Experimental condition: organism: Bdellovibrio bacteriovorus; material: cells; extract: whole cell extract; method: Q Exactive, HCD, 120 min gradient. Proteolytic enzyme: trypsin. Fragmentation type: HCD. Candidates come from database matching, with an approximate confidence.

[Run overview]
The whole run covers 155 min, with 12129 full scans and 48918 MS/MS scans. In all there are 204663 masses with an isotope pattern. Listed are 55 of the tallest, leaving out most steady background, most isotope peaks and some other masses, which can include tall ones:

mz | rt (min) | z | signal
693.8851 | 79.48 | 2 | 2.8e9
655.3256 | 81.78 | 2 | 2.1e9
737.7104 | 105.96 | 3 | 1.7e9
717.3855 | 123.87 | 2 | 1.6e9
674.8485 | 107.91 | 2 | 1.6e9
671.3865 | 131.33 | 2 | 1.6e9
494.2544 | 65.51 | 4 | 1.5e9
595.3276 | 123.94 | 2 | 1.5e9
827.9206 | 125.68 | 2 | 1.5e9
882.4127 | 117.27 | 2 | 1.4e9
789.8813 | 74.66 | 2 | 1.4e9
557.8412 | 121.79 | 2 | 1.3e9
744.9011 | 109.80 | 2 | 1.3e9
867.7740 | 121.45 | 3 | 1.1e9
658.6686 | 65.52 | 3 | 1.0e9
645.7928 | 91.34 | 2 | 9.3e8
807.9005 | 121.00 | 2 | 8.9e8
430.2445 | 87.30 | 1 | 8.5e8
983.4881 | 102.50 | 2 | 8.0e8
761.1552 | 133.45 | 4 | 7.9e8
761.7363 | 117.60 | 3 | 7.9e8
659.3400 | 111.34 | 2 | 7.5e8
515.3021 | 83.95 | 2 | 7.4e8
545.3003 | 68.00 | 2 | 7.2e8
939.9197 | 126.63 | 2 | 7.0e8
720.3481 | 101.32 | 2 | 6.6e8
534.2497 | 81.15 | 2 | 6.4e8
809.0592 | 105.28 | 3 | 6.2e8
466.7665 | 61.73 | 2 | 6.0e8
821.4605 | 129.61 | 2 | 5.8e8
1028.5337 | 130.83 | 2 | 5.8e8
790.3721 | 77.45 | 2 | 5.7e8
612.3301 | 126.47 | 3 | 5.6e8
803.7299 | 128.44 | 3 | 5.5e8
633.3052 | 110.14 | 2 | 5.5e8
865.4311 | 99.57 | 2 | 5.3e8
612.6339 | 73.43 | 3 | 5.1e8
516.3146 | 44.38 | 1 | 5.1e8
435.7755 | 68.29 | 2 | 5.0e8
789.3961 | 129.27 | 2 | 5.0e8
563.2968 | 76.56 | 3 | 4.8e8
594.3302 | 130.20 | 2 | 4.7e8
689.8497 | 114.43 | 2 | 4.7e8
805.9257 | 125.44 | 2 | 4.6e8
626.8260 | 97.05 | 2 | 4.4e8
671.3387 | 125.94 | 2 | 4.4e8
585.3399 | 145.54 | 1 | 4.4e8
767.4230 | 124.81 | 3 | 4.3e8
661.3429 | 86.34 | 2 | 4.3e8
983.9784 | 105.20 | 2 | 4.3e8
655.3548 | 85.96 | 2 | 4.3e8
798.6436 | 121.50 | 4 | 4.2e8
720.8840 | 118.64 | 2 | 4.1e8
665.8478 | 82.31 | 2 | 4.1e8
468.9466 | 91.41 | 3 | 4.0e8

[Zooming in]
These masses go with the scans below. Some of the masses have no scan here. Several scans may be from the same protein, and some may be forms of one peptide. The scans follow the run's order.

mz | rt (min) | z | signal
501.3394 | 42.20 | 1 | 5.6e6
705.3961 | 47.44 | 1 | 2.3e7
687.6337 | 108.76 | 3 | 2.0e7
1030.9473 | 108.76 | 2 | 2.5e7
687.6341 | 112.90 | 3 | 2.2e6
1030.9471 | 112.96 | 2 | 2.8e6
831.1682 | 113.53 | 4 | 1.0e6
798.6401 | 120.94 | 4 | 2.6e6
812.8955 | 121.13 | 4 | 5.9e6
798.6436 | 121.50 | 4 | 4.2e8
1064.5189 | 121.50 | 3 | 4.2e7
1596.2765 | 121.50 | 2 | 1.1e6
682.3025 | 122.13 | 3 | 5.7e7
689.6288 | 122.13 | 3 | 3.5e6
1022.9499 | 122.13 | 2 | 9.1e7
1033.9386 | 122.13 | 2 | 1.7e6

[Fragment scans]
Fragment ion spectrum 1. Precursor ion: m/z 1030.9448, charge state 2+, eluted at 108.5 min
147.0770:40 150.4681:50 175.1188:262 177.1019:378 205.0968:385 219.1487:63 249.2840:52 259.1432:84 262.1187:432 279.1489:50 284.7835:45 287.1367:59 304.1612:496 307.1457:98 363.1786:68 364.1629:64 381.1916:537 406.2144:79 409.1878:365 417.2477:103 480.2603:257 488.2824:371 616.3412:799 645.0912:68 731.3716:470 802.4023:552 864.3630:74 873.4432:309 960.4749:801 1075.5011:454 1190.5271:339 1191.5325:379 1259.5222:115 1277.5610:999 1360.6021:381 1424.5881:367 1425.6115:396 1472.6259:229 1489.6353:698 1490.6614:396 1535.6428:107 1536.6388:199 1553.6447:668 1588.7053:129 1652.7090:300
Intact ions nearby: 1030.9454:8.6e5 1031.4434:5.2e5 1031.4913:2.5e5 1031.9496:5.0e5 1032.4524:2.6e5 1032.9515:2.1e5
Labelled peaks:
| m/z | ion |
|---|---|
| 175.1188 | y1 |
| 304.1612 | y2 |
| 417.2477 | y3 |
| 488.2824 | y4 |
| 616.3412 | y5 |
| 731.3716 | y6 |
| 802.4023 | y7 |
| 873.4432 | y8 |
| 960.4749 | y9 |
| 1075.5011 | y10 |
| 1190.5271 | y11 |
| 1277.5610 | y12 |
| 1424.5881 | y13 |
| 1553.6447 | y14 |
| 1652.7090 | y15 |
| 205.0968 | b2 |
| 262.1187 | b3 |
| 409.1878 | b4 |
| 287.1367 | y2-NH3 |
| 1360.6021 | y13-CH4SO |
| 1489.6353 | y14-CH4SO |
| 1588.7053 | y15-CH4SO |
| 177.1019 | a2 |
| 381.1916 | a4 |
| 1191.5325 | y11 isotope |
Top candidate: GFGFVEM[+15.9949]SDDSAADQAIER
Confidence: 0.99

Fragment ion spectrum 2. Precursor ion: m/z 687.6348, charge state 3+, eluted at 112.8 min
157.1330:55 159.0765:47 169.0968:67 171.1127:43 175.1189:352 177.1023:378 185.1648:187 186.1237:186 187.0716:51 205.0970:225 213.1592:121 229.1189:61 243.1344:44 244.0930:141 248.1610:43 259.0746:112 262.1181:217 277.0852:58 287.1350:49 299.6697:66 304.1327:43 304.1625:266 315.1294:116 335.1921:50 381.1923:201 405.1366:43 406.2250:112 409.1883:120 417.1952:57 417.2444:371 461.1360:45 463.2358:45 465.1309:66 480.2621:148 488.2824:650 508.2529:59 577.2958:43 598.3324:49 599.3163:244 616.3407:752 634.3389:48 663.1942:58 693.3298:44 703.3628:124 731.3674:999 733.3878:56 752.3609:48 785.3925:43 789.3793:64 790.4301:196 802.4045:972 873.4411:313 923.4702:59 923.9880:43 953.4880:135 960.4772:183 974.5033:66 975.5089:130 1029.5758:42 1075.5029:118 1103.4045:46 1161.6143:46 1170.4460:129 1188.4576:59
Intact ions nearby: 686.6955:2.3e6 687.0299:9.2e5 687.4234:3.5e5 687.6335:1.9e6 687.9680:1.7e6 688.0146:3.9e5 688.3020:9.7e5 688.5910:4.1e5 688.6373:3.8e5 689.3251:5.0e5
The same neutral mass as scan 1, at another charge, but 4 min later. The peaks in common include that scan's y3, y4, y5, y6, y7, y8, y9 and y10.
Labelled peaks:
| m/z | ion |
|---|---|
| 175.1189 | y1 |
| 304.1625 | y2 |
| 417.2444 | y3 |
| 488.2824 | y4 |
| 616.3407 | y5 |
| 731.3674 | y6 |
| 802.4045 | y7 |
| 873.4411 | y8 |
| 960.4772 | y9 |
| 1075.5029 | y10 |
| 205.0970 | b2 |
| 262.1181 | b3 |
| 409.1883 | b4 |
| 508.2529 | b5 |
| 1188.4576 | b11 |
| 287.1350 | y2-NH3 |
| 598.3324 | y5-H2O |
| 599.3163 | y5-NH3 |
| 299.6697 | y5-H2O++ |
| 1170.4460 | b11-H2O |
| 177.1023 | a2 |
| 381.1923 | a4 |
| 480.2621 | a5 |
| 159.0765 | internal-SA |
| 187.0716 | internal-AD |
| 229.1189 | internal-VE |
| 243.1344 | internal-IE |
| 244.0930 | internal-DQ |
| 259.0746 | internal-EM[+15.9949]-H2O |
| 277.0852 | internal-EM[+15.9949] |
| 315.1294 | internal-ADQ |
| 465.1309 | internal-M[+15.9949]SDD |
Top candidate: GFGFVEM[+15.9949]SDDSAADQAIER
Confidence: 0.99

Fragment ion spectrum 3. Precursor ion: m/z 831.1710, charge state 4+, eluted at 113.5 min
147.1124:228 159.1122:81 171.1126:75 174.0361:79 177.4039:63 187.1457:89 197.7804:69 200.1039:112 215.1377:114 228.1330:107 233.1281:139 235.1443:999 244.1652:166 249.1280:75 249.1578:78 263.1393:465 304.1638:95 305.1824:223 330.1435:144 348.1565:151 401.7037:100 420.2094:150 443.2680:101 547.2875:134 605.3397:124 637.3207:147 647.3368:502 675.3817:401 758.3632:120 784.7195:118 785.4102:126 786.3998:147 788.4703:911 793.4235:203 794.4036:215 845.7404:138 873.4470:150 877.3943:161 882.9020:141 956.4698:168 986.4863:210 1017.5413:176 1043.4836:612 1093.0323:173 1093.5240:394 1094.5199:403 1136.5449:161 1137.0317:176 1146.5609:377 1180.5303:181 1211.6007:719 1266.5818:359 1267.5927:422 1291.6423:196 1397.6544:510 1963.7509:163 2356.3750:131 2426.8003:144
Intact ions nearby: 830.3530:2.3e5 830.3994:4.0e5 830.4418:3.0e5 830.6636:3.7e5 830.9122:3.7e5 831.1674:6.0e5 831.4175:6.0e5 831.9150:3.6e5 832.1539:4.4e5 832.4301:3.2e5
Labelled peaks:
| m/z | ion |
|---|---|
| 147.1124 | y1 |
| 305.1824 | y3 |
| 420.2094 | y4 |
| 647.3368 | y7 |
| 794.4036 | y8 |
| 1043.4836 | y19++ |
| 1093.0323 | y20++ |
| 1136.5449 | y21++ |
| 1266.5818 | y23++ |
| 675.3817 | b6 |
| 788.4703 | b7 |
| 443.2680 | b8++ |
| 228.1330 | internal-GAV |
| 330.1435 | internal-PYS-H2O |
| 348.1565 | internal-PYS |
Top candidate: KLYVGNLPYSVDDEALHQHFAQFGAVDSAK picked at isotope +2
Confidence: 0.90

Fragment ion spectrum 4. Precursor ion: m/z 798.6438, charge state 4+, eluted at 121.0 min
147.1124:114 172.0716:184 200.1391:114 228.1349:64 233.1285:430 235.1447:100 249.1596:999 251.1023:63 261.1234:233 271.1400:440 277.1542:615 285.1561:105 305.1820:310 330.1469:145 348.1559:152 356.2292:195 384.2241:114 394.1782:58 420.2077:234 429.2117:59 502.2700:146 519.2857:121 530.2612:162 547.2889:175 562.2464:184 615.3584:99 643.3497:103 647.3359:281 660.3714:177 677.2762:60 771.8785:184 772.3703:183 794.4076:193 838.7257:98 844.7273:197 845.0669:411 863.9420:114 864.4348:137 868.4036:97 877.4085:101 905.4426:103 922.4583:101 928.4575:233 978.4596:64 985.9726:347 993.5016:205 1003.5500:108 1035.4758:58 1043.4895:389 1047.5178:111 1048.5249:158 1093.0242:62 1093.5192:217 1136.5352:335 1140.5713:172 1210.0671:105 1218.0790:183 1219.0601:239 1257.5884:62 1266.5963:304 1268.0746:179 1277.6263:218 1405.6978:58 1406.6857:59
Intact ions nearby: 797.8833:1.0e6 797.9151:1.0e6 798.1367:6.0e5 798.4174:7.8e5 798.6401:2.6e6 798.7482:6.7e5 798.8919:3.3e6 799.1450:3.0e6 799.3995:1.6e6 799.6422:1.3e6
Labelled peaks:
| m/z | ion |
|---|---|
| 147.1124 | y1 |
| 305.1820 | y3 |
| 420.2077 | y4 |
| 519.2857 | y5 |
| 647.3359 | y7 |
| 794.4076 | y8 |
| 922.4583 | y9 |
| 993.5016 | y10 |
| 1140.5713 | y11 |
| 1277.6263 | y12 |
| 1405.6978 | y13 |
| 771.8785 | y14++ |
| 863.9420 | y16++ |
| 928.4575 | y17++ |
| 985.9726 | y18++ |
| 1043.4895 | y19++ |
| 1093.0242 | y20++ |
| 1136.5352 | y21++ |
| 1218.0790 | y22++ |
| 1266.5963 | y23++ |
| 844.7273 | y23+++ |
| 277.1542 | b2 |
| 547.2889 | b5 |
| 660.3714 | b6 |
| 200.1391 | y2-H2O |
| 905.4426 | y9-NH3 |
| 1257.5884 | y23-H2O++ |
| 530.2612 | b5-NH3 |
| 643.3497 | b6-NH3 |
| 249.1596 | a2 |
| 172.0716 | internal-GN |
| 228.1349 | internal-NL |
| 233.1285 | internal-PY-CO |
| 251.1023 | internal-YS |
| 261.1234 | internal-PY |
| 271.1400 | internal-VGN |
| 285.1561 | internal-GNL |
| 330.1469 | internal-PYS-H2O |
| 348.1559 | internal-PYS |
| 384.2241 | internal-VGNL |
| 677.2762 | internal-PYSVDD |
| 845.0669 | y23+++ isotope |
Top candidate: LYVGNLPYSVDDEALHQHFAQFGAVDSAK
Confidence: 0.99

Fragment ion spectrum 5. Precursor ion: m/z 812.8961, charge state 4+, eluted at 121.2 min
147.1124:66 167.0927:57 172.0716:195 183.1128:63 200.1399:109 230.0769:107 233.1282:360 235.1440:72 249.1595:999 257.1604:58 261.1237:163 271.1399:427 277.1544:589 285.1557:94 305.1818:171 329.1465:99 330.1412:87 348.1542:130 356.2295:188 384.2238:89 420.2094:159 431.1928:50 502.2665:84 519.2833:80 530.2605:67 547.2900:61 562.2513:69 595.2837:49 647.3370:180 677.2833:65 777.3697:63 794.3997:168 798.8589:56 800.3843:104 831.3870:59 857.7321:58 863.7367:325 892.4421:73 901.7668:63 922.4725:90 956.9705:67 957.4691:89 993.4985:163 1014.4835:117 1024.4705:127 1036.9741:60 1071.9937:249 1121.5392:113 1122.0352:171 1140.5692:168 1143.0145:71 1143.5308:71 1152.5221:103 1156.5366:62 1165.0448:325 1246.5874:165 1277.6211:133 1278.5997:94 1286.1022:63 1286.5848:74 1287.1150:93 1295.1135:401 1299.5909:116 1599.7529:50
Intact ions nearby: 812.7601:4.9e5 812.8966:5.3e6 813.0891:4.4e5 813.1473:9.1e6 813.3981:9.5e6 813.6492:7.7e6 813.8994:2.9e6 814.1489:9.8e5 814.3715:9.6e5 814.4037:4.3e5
Compared with scan 4, this peptide measures about 57.01 Da heavier. The peaks in common include that scan's y4, y5, y7, y8, y9, y10, y11 and y12. Shifted by that mass, divided by the ion's charge: scan 4's y14++ to 800.3843, y16++ to 892.4421, y17++ to 956.9705, y18++ to 1014.4835, y19++ to 1071.9937.
Labelled peaks:
| m/z | ion |
|---|---|
| 147.1124 | y1 |
| 305.1818 | y3 |
| 420.2094 | y4 |
| 519.2833 | y5 |
| 647.3370 | y7 |
| 794.3997 | y8 |
| 922.4725 | y9 |
| 993.4985 | y10 |
| 1140.5692 | y11 |
| 1277.6211 | y12 |
| 1599.7529 | y14 |
| 800.3843 | y14++ |
| 892.4421 | y16++ |
| 956.9705 | y17++ |
| 1014.4835 | y18++ |
| 1071.9937 | y19++ |
| 1121.5392 | y20++ |
| 1165.0448 | y21++ |
| 1246.5874 | y22++ |
| 831.3870 | y22+++ |
| 1295.1135 | y23++ |
| 863.7367 | y23+++ |
| 277.1544 | b2 |
| 547.2900 | b5 |
| 200.1399 | y2-H2O |
| 777.3697 | y8-NH3 |
| 1156.5366 | y21-NH3++ |
| 1286.1022 | y23-H2O++ |
| 1286.5848 | y23-NH3++ |
| 530.2605 | b5-NH3 |
| 249.1595 | a2 |
| 172.0716 | internal-GN |
| 233.1282 | internal-PY-CO |
| 261.1237 | internal-PY |
| 271.1399 | internal-VGN |
| 285.1557 | internal-GNL |
| 348.1542 | internal-PYS |
| 384.2238 | internal-VGNL |
| 562.2513 | internal-PYSVD |
| 957.4691 | y17++ isotope |
| 1122.0352 | y20++ isotope |
Top candidate: LYVGNLPYSVDDEALH[+57.0215]QHFAQFGAVDSAK
Confidence: 0.65
Alternative assignments: LYVGNLPYSVDDEALHQH[+57.0215]FAQFGAVDSAK (prob. 0.05); none of these (prob. 0.30)
The site of the modification is ambiguous.

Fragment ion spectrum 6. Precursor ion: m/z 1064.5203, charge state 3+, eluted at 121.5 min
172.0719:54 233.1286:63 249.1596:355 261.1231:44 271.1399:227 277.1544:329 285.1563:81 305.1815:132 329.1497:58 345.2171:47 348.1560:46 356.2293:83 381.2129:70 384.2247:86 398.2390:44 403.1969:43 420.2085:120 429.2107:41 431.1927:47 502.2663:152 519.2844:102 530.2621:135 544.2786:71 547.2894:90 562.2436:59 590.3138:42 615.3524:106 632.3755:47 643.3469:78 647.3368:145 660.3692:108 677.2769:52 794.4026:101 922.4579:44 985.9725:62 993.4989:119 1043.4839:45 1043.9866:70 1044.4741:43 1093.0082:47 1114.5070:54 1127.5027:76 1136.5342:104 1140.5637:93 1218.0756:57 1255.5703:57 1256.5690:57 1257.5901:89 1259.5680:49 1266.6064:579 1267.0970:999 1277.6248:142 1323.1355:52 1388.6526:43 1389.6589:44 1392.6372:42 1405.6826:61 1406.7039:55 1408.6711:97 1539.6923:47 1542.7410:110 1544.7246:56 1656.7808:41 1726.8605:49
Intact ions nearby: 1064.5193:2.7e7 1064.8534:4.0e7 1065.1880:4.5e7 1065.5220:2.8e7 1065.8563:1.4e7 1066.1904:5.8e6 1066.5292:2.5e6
The same neutral mass as scan 4, at another charge. Shared peaks include that scan's y12, y13, y18++, y19++, y20++, y21++, y22++ and y23++.
Labelled peaks:
| m/z | ion |
|---|---|
| 305.1815 | y3 |
| 420.2085 | y4 |
| 590.3138 | y6 |
| 647.3368 | y7 |
| 794.4026 | y8 |
| 922.4579 | y9 |
| 993.4989 | y10 |
| 1140.5637 | y11 |
| 1277.6248 | y12 |
| 1405.6826 | y13 |
| 1542.7410 | y14 |
| 1726.8605 | y16 |
| 985.9725 | y18++ |
| 1043.4839 | y19++ |
| 1093.0082 | y20++ |
| 1136.5342 | y21++ |
| 1218.0756 | y22++ |
| 1266.6064 | y23++ |
| 1323.1355 | y24++ |
| 1408.6711 | y26++ |
| 277.1544 | b2 |
| 547.2894 | b5 |
| 660.3692 | b6 |
| 1388.6526 | y13-NH3 |
| 1257.5901 | y23-H2O++ |
| 530.2621 | b5-NH3 |
| 643.3469 | b6-NH3 |
| 249.1596 | a2 |
| 632.3755 | a6 |
| 172.0719 | internal-GN |
| 233.1286 | internal-PY-CO |
| 261.1231 | internal-PY |
| 271.1399 | internal-VGN |
| 285.1563 | internal-GNL |
| 348.1560 | internal-PYS |
| 384.2247 | internal-VGNL |
| 677.2769 | internal-PYSVDD |
| 1043.9866 | y19++ isotope |
| 1267.0970 | y23++ isotope |
| 1389.6589 | y13-NH3 isotope |
Top candidate: LYVGNLPYSVDDEALHQHFAQFGAVDSAK
Confidence: 0.99

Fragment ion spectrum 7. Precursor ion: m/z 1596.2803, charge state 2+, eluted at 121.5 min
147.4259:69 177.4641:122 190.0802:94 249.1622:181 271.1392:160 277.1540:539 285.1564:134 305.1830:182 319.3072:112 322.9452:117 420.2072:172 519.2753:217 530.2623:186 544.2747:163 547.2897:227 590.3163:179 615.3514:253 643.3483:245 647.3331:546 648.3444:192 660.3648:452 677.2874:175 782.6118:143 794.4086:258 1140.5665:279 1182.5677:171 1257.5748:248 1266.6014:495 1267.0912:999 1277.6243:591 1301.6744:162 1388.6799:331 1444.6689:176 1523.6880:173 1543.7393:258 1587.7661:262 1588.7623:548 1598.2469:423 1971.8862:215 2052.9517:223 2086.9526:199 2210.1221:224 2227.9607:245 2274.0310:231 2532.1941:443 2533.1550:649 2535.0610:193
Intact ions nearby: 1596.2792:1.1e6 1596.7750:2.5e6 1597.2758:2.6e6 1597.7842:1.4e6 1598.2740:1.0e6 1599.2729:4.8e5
Same neutral mass as scan 4, in a different charge state. Recurring here: scan 4's y3, y4, y5, y7, y8, y11, y12 and y23++.
Labelled peaks:
| m/z | ion |
|---|---|
| 305.1830 | y3 |
| 420.2072 | y4 |
| 519.2753 | y5 |
| 590.3163 | y6 |
| 647.3331 | y7 |
| 794.4086 | y8 |
| 1140.5665 | y11 |
| 1277.6243 | y12 |
| 2532.1941 | y23 |
| 1266.6014 | y23++ |
| 277.1540 | b2 |
| 547.2897 | b5 |
| 660.3648 | b6 |
| 1388.6799 | y13-NH3 |
| 1257.5748 | y23-H2O++ |
| 530.2623 | b5-NH3 |
| 643.3483 | b6-NH3 |
| 249.1622 | a2 |
| 1587.7661 | p-NH3++ |
| 271.1392 | internal-VGN |
| 285.1564 | internal-GNL |
Top candidate: LYVGNLPYSVDDEALHQHFAQFGAVDSAK
Confidence: 0.90

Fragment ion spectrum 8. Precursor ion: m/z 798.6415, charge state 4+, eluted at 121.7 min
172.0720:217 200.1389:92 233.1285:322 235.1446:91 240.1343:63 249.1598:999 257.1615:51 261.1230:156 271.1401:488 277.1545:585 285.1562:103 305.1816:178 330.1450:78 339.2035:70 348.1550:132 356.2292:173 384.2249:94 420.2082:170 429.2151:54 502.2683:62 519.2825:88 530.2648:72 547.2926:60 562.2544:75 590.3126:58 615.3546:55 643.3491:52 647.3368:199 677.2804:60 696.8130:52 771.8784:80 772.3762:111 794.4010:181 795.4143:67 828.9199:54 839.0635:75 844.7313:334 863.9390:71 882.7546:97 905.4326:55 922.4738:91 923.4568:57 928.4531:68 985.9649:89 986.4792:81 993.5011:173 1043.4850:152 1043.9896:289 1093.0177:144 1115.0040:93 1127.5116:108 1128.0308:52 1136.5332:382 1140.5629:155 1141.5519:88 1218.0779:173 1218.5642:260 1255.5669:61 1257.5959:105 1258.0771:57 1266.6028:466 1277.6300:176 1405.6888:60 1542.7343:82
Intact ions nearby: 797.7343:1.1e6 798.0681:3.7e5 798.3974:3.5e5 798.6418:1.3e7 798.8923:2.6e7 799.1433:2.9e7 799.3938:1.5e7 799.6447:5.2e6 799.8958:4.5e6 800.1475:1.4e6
The same neutral mass as scan 6, in a different charge state and at about the same time. The peaks in common include that scan's y13, y14, y18++, y19++, y20++, y21++, y22++ and y23++.
Labelled peaks:
| m/z | ion |
|---|---|
| 305.1816 | y3 |
| 420.2082 | y4 |
| 519.2825 | y5 |
| 590.3126 | y6 |
| 647.3368 | y7 |
| 794.4010 | y8 |
| 922.4738 | y9 |
| 993.5011 | y10 |
| 1140.5629 | y11 |
| 1277.6300 | y12 |
| 1405.6888 | y13 |
| 1542.7343 | y14 |
| 771.8784 | y14++ |
| 863.9390 | y16++ |
| 928.4531 | y17++ |
| 985.9649 | y18++ |
| 1043.4850 | y19++ |
| 1093.0177 | y20++ |
| 1136.5332 | y21++ |
| 1218.0779 | y22++ |
| 1266.6028 | y23++ |
| 844.7313 | y23+++ |
| 277.1545 | b2 |
| 547.2926 | b5 |
| 200.1389 | y2-H2O |
| 905.4326 | y9-NH3 |
| 1127.5116 | y21-H2O++ |
| 1128.0308 | y21-NH3++ |
| 1257.5959 | y23-H2O++ |
| 1258.0771 | y23-NH3++ |
| 530.2648 | b5-NH3 |
| 643.3491 | b6-NH3 |
| 249.1598 | a2 |
| 172.0720 | internal-GN |
| 233.1285 | internal-PY-CO |
| 261.1230 | internal-PY |
| 271.1401 | internal-VGN |
| 285.1562 | internal-GNL |
| 330.1450 | internal-PYS-H2O |
| 348.1550 | internal-PYS |
| 384.2249 | internal-VGNL |
| 562.2544 | internal-PYSVD |
| 677.2804 | internal-PYSVDD |
| 772.3762 | y14++ isotope |
| 1043.9896 | y19++ isotope |
Top candidate: LYVGNLPYSVDDEALHQHFAQFGAVDSAK
Confidence: 0.99

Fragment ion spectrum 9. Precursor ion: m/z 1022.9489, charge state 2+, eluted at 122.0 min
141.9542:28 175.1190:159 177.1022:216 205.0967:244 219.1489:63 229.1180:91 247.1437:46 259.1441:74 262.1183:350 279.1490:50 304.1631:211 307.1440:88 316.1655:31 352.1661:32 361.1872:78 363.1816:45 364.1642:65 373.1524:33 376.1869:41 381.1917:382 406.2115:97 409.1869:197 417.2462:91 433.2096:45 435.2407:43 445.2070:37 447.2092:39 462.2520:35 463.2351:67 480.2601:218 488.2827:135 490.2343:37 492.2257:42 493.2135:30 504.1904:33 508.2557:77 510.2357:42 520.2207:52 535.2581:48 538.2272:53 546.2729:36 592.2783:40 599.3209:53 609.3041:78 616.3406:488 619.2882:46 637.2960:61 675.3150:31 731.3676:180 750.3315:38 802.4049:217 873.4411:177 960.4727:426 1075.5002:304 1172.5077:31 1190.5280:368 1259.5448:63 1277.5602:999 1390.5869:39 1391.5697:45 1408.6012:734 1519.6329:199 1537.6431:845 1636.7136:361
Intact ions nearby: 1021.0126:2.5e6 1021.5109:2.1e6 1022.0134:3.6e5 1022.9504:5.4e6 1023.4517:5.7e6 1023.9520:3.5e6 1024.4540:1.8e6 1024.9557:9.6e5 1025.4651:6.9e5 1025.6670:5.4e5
Against scan 1, this peptide measures about 15.99 Da lighter. Shared peaks include that scan's y5, y6, y7, y8, y9, y10, y11 and y12. Moved by the same mass: that scan's y13 to 1408.6012, y14 to 1537.6431, y15 to 1636.7136.
Labelled peaks:
| m/z | ion |
|---|---|
| 175.1190 | y1 |
| 304.1631 | y2 |
| 417.2462 | y3 |
| 488.2827 | y4 |
| 616.3406 | y5 |
| 731.3676 | y6 |
| 802.4049 | y7 |
| 873.4411 | y8 |
| 960.4727 | y9 |
| 1075.5002 | y10 |
| 1190.5280 | y11 |
| 1277.5602 | y12 |
| 1408.6012 | y13 |
| 1537.6431 | y14 |
| 1636.7136 | y15 |
| 205.0967 | b2 |
| 262.1183 | b3 |
| 409.1869 | b4 |
| 508.2557 | b5 |
| 637.2960 | b6 |
| 1172.5077 | y11-H2O |
| 1259.5448 | y12-H2O |
| 1390.5869 | y13-H2O |
| 1391.5697 | y13-NH3 |
| 1519.6329 | y14-H2O |
| 619.2882 | b6-H2O |
| 750.3315 | b7-H2O |
| 177.1022 | a2 |
| 381.1917 | a4 |
| 480.2601 | a5 |
| 609.3041 | a6 |
| 219.1489 | internal-FV-CO |
| 229.1180 | internal-VE |
| 247.1437 | internal-FV |
| 352.1661 | internal-FGF |
| 376.1869 | internal-FVE |
| 433.2096 | internal-GFVE |
Top candidate: GFGFVEMSDDSAADQAIER
Confidence: 0.99

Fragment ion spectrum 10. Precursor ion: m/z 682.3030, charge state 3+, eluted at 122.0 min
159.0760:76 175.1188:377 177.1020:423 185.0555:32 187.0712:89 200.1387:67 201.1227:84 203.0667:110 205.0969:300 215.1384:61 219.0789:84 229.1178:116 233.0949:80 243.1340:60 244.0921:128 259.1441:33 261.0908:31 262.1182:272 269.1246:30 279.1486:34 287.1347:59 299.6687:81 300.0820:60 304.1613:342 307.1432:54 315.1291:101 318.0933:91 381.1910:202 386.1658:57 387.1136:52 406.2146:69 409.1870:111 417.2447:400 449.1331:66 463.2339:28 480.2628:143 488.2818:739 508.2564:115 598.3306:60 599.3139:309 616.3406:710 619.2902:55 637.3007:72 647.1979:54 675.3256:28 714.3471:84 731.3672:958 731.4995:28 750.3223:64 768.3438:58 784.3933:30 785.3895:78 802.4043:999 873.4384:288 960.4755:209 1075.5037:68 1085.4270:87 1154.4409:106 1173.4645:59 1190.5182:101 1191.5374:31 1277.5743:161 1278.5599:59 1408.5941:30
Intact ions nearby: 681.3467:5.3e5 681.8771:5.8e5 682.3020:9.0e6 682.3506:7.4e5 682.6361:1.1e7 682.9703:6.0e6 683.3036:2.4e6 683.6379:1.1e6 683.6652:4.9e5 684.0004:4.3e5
Same neutral mass as scan 9, at another charge and at about the same time. The peaks in common include that scan's y5, y6, y7, y8, y9, y10, y11 and y13.
Labelled peaks:
| m/z | ion |
|---|---|
| 175.1188 | y1 |
| 304.1613 | y2 |
| 417.2447 | y3 |
| 488.2818 | y4 |
| 616.3406 | y5 |
| 731.3672 | y6 |
| 802.4043 | y7 |
| 873.4384 | y8 |
| 960.4755 | y9 |
| 1075.5037 | y10 |
| 1190.5182 | y11 |
| 1408.5941 | y13 |
| 205.0969 | b2 |
| 262.1182 | b3 |
| 409.1870 | b4 |
| 508.2564 | b5 |
| 637.3007 | b6 |
| 768.3438 | b7 |
| 1085.4270 | b10 |
| 287.1347 | y2-NH3 |
| 598.3306 | y5-H2O |
| 599.3139 | y5-NH3 |
| 299.6687 | y5-H2O++ |
| 714.3471 | y6-NH3 |
| 784.3933 | y7-H2O |
| 619.2902 | b6-H2O |
| 750.3223 | b7-H2O |
| 1154.4409 | b11-H2O |
| 177.1020 | a2 |
| 381.1910 | a4 |
| 480.2628 | a5 |
| 159.0760 | internal-SA |
| 185.0555 | internal-SD-H2O |
| 187.0712 | internal-AD |
| 201.1227 | internal-VE-CO |
| 203.0667 | internal-SD |
| 215.1384 | internal-IE-CO |
| 219.0789 | internal-MS |
| 229.1178 | internal-VE |
| 233.0949 | internal-EM-CO |
| 243.1340 | internal-IE |
| 244.0921 | internal-DQ |
| 261.0908 | internal-EM |
| 300.0820 | internal-SDD-H2O |
| 315.1291 | internal-ADQ |
| 318.0933 | internal-SDD |
| 386.1658 | internal-AADQ |
| 449.1331 | internal-MSDD |
Top candidate: GFGFVEMSDDSAADQAIER
Confidence: 0.99

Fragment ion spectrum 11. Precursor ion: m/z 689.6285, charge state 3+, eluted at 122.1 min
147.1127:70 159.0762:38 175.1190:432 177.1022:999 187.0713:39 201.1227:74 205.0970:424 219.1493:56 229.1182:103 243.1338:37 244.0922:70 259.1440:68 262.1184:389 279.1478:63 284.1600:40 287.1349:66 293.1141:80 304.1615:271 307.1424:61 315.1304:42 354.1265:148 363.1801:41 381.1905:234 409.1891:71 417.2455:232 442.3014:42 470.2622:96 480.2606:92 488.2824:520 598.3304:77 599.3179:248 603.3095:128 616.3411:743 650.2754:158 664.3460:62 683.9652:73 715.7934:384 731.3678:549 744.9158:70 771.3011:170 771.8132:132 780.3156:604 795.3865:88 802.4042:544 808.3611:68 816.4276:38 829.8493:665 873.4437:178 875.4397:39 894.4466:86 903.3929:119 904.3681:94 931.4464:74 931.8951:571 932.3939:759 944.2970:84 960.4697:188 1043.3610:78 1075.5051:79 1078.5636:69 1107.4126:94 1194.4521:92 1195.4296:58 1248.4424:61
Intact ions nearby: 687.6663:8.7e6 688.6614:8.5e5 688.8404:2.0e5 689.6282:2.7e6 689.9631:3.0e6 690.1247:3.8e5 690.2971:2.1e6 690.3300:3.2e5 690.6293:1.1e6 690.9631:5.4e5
Relative to scan 10, this peptide measures about 21.98 Da heavier. Shared peaks include that scan's y3, y4, y5, y6, y7, y8, y9 and y10. Shifted by that mass: scan 10's b10 to 1107.4126.
Labelled peaks:
| m/z | ion |
|---|---|
| 175.1190 | y1 |
| 304.1615 | y2 |
| 417.2455 | y3 |
| 488.2824 | y4 |
| 616.3411 | y5 |
| 731.3678 | y6 |
| 802.4042 | y7 |
| 873.4437 | y8 |
| 960.4697 | y9 |
| 1075.5051 | y10 |
| 650.2754 | y12++ |
| 715.7934 | y13++ |
| 780.3156 | y14++ |
| 829.8493 | y15++ |
| 903.3929 | y16++ |
| 931.8951 | y17++ |
| 205.0970 | b2 |
| 262.1184 | b3 |
| 409.1891 | b4 |
| 1107.4126 | b10 |
| 287.1349 | y2-NH3 |
| 598.3304 | y5-H2O |
| 599.3179 | y5-NH3 |
| 177.1022 | a2 |
| 381.1905 | a4 |
| 159.0762 | internal-SA |
| 187.0713 | internal-AD |
| 201.1227 | internal-VE-CO |
| 229.1182 | internal-VE |
| 243.1338 | internal-IE |
| 244.0922 | internal-DQ |
| 315.1304 | internal-ADQ |
| 932.3939 | y17++ isotope |
Top candidate: GFGFVEMSDDSAADQAIER and a sodium ion in place of a proton (+21.982 Da), position not fixed by the fragments
Confidence: 0.90

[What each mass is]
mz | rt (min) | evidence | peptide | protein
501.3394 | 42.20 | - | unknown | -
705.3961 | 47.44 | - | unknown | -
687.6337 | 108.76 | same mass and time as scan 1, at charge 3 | GFGFVEM[+15.9949]SDDSAADQAIER | rbp
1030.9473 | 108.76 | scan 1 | GFGFVEM[+15.9949]SDDSAADQAIER | rbp
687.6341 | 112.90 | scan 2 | GFGFVEM[+15.9949]SDDSAADQAIER | rbp
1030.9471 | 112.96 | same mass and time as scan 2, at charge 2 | GFGFVEM[+15.9949]SDDSAADQAIER | rbp
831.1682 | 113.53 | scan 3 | KLYVGNLPYSVDDEALHQHFAQFGAVDSAK picked at isotope +2 | rbp
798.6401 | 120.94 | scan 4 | LYVGNLPYSVDDEALHQHFAQFGAVDSAK | rbp
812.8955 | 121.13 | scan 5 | LYVGNLPYSVDDEALH[+57.0215]QHFAQFGAVDSAK (uncertain) | rbp, if the peptide is right
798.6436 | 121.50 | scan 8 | LYVGNLPYSVDDEALHQHFAQFGAVDSAK | rbp
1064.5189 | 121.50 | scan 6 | LYVGNLPYSVDDEALHQHFAQFGAVDSAK | rbp
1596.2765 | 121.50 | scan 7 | LYVGNLPYSVDDEALHQHFAQFGAVDSAK | rbp
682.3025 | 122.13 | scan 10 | GFGFVEMSDDSAADQAIER | rbp
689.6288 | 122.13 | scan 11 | GFGFVEMSDDSAADQAIER with a sodium ion in place of a proton (+21.982 Da) (unlocalised) | rbp
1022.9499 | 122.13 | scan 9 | GFGFVEMSDDSAADQAIER | rbp
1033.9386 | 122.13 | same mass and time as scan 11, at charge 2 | GFGFVEMSDDSAADQAIER and a sodium ion in place of a proton (+21.982 Da), position not fixed by the fragments | rbp

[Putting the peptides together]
- Scans 1, 2, 3, 4, 6, 7, 8, 9, 10 and 11: 3 peptides of RNA-binding protein (rbp, Q6MQW4). These scans cover residues 4-33 and 45-63 of its 120 residues. Scan 5 may belong here too.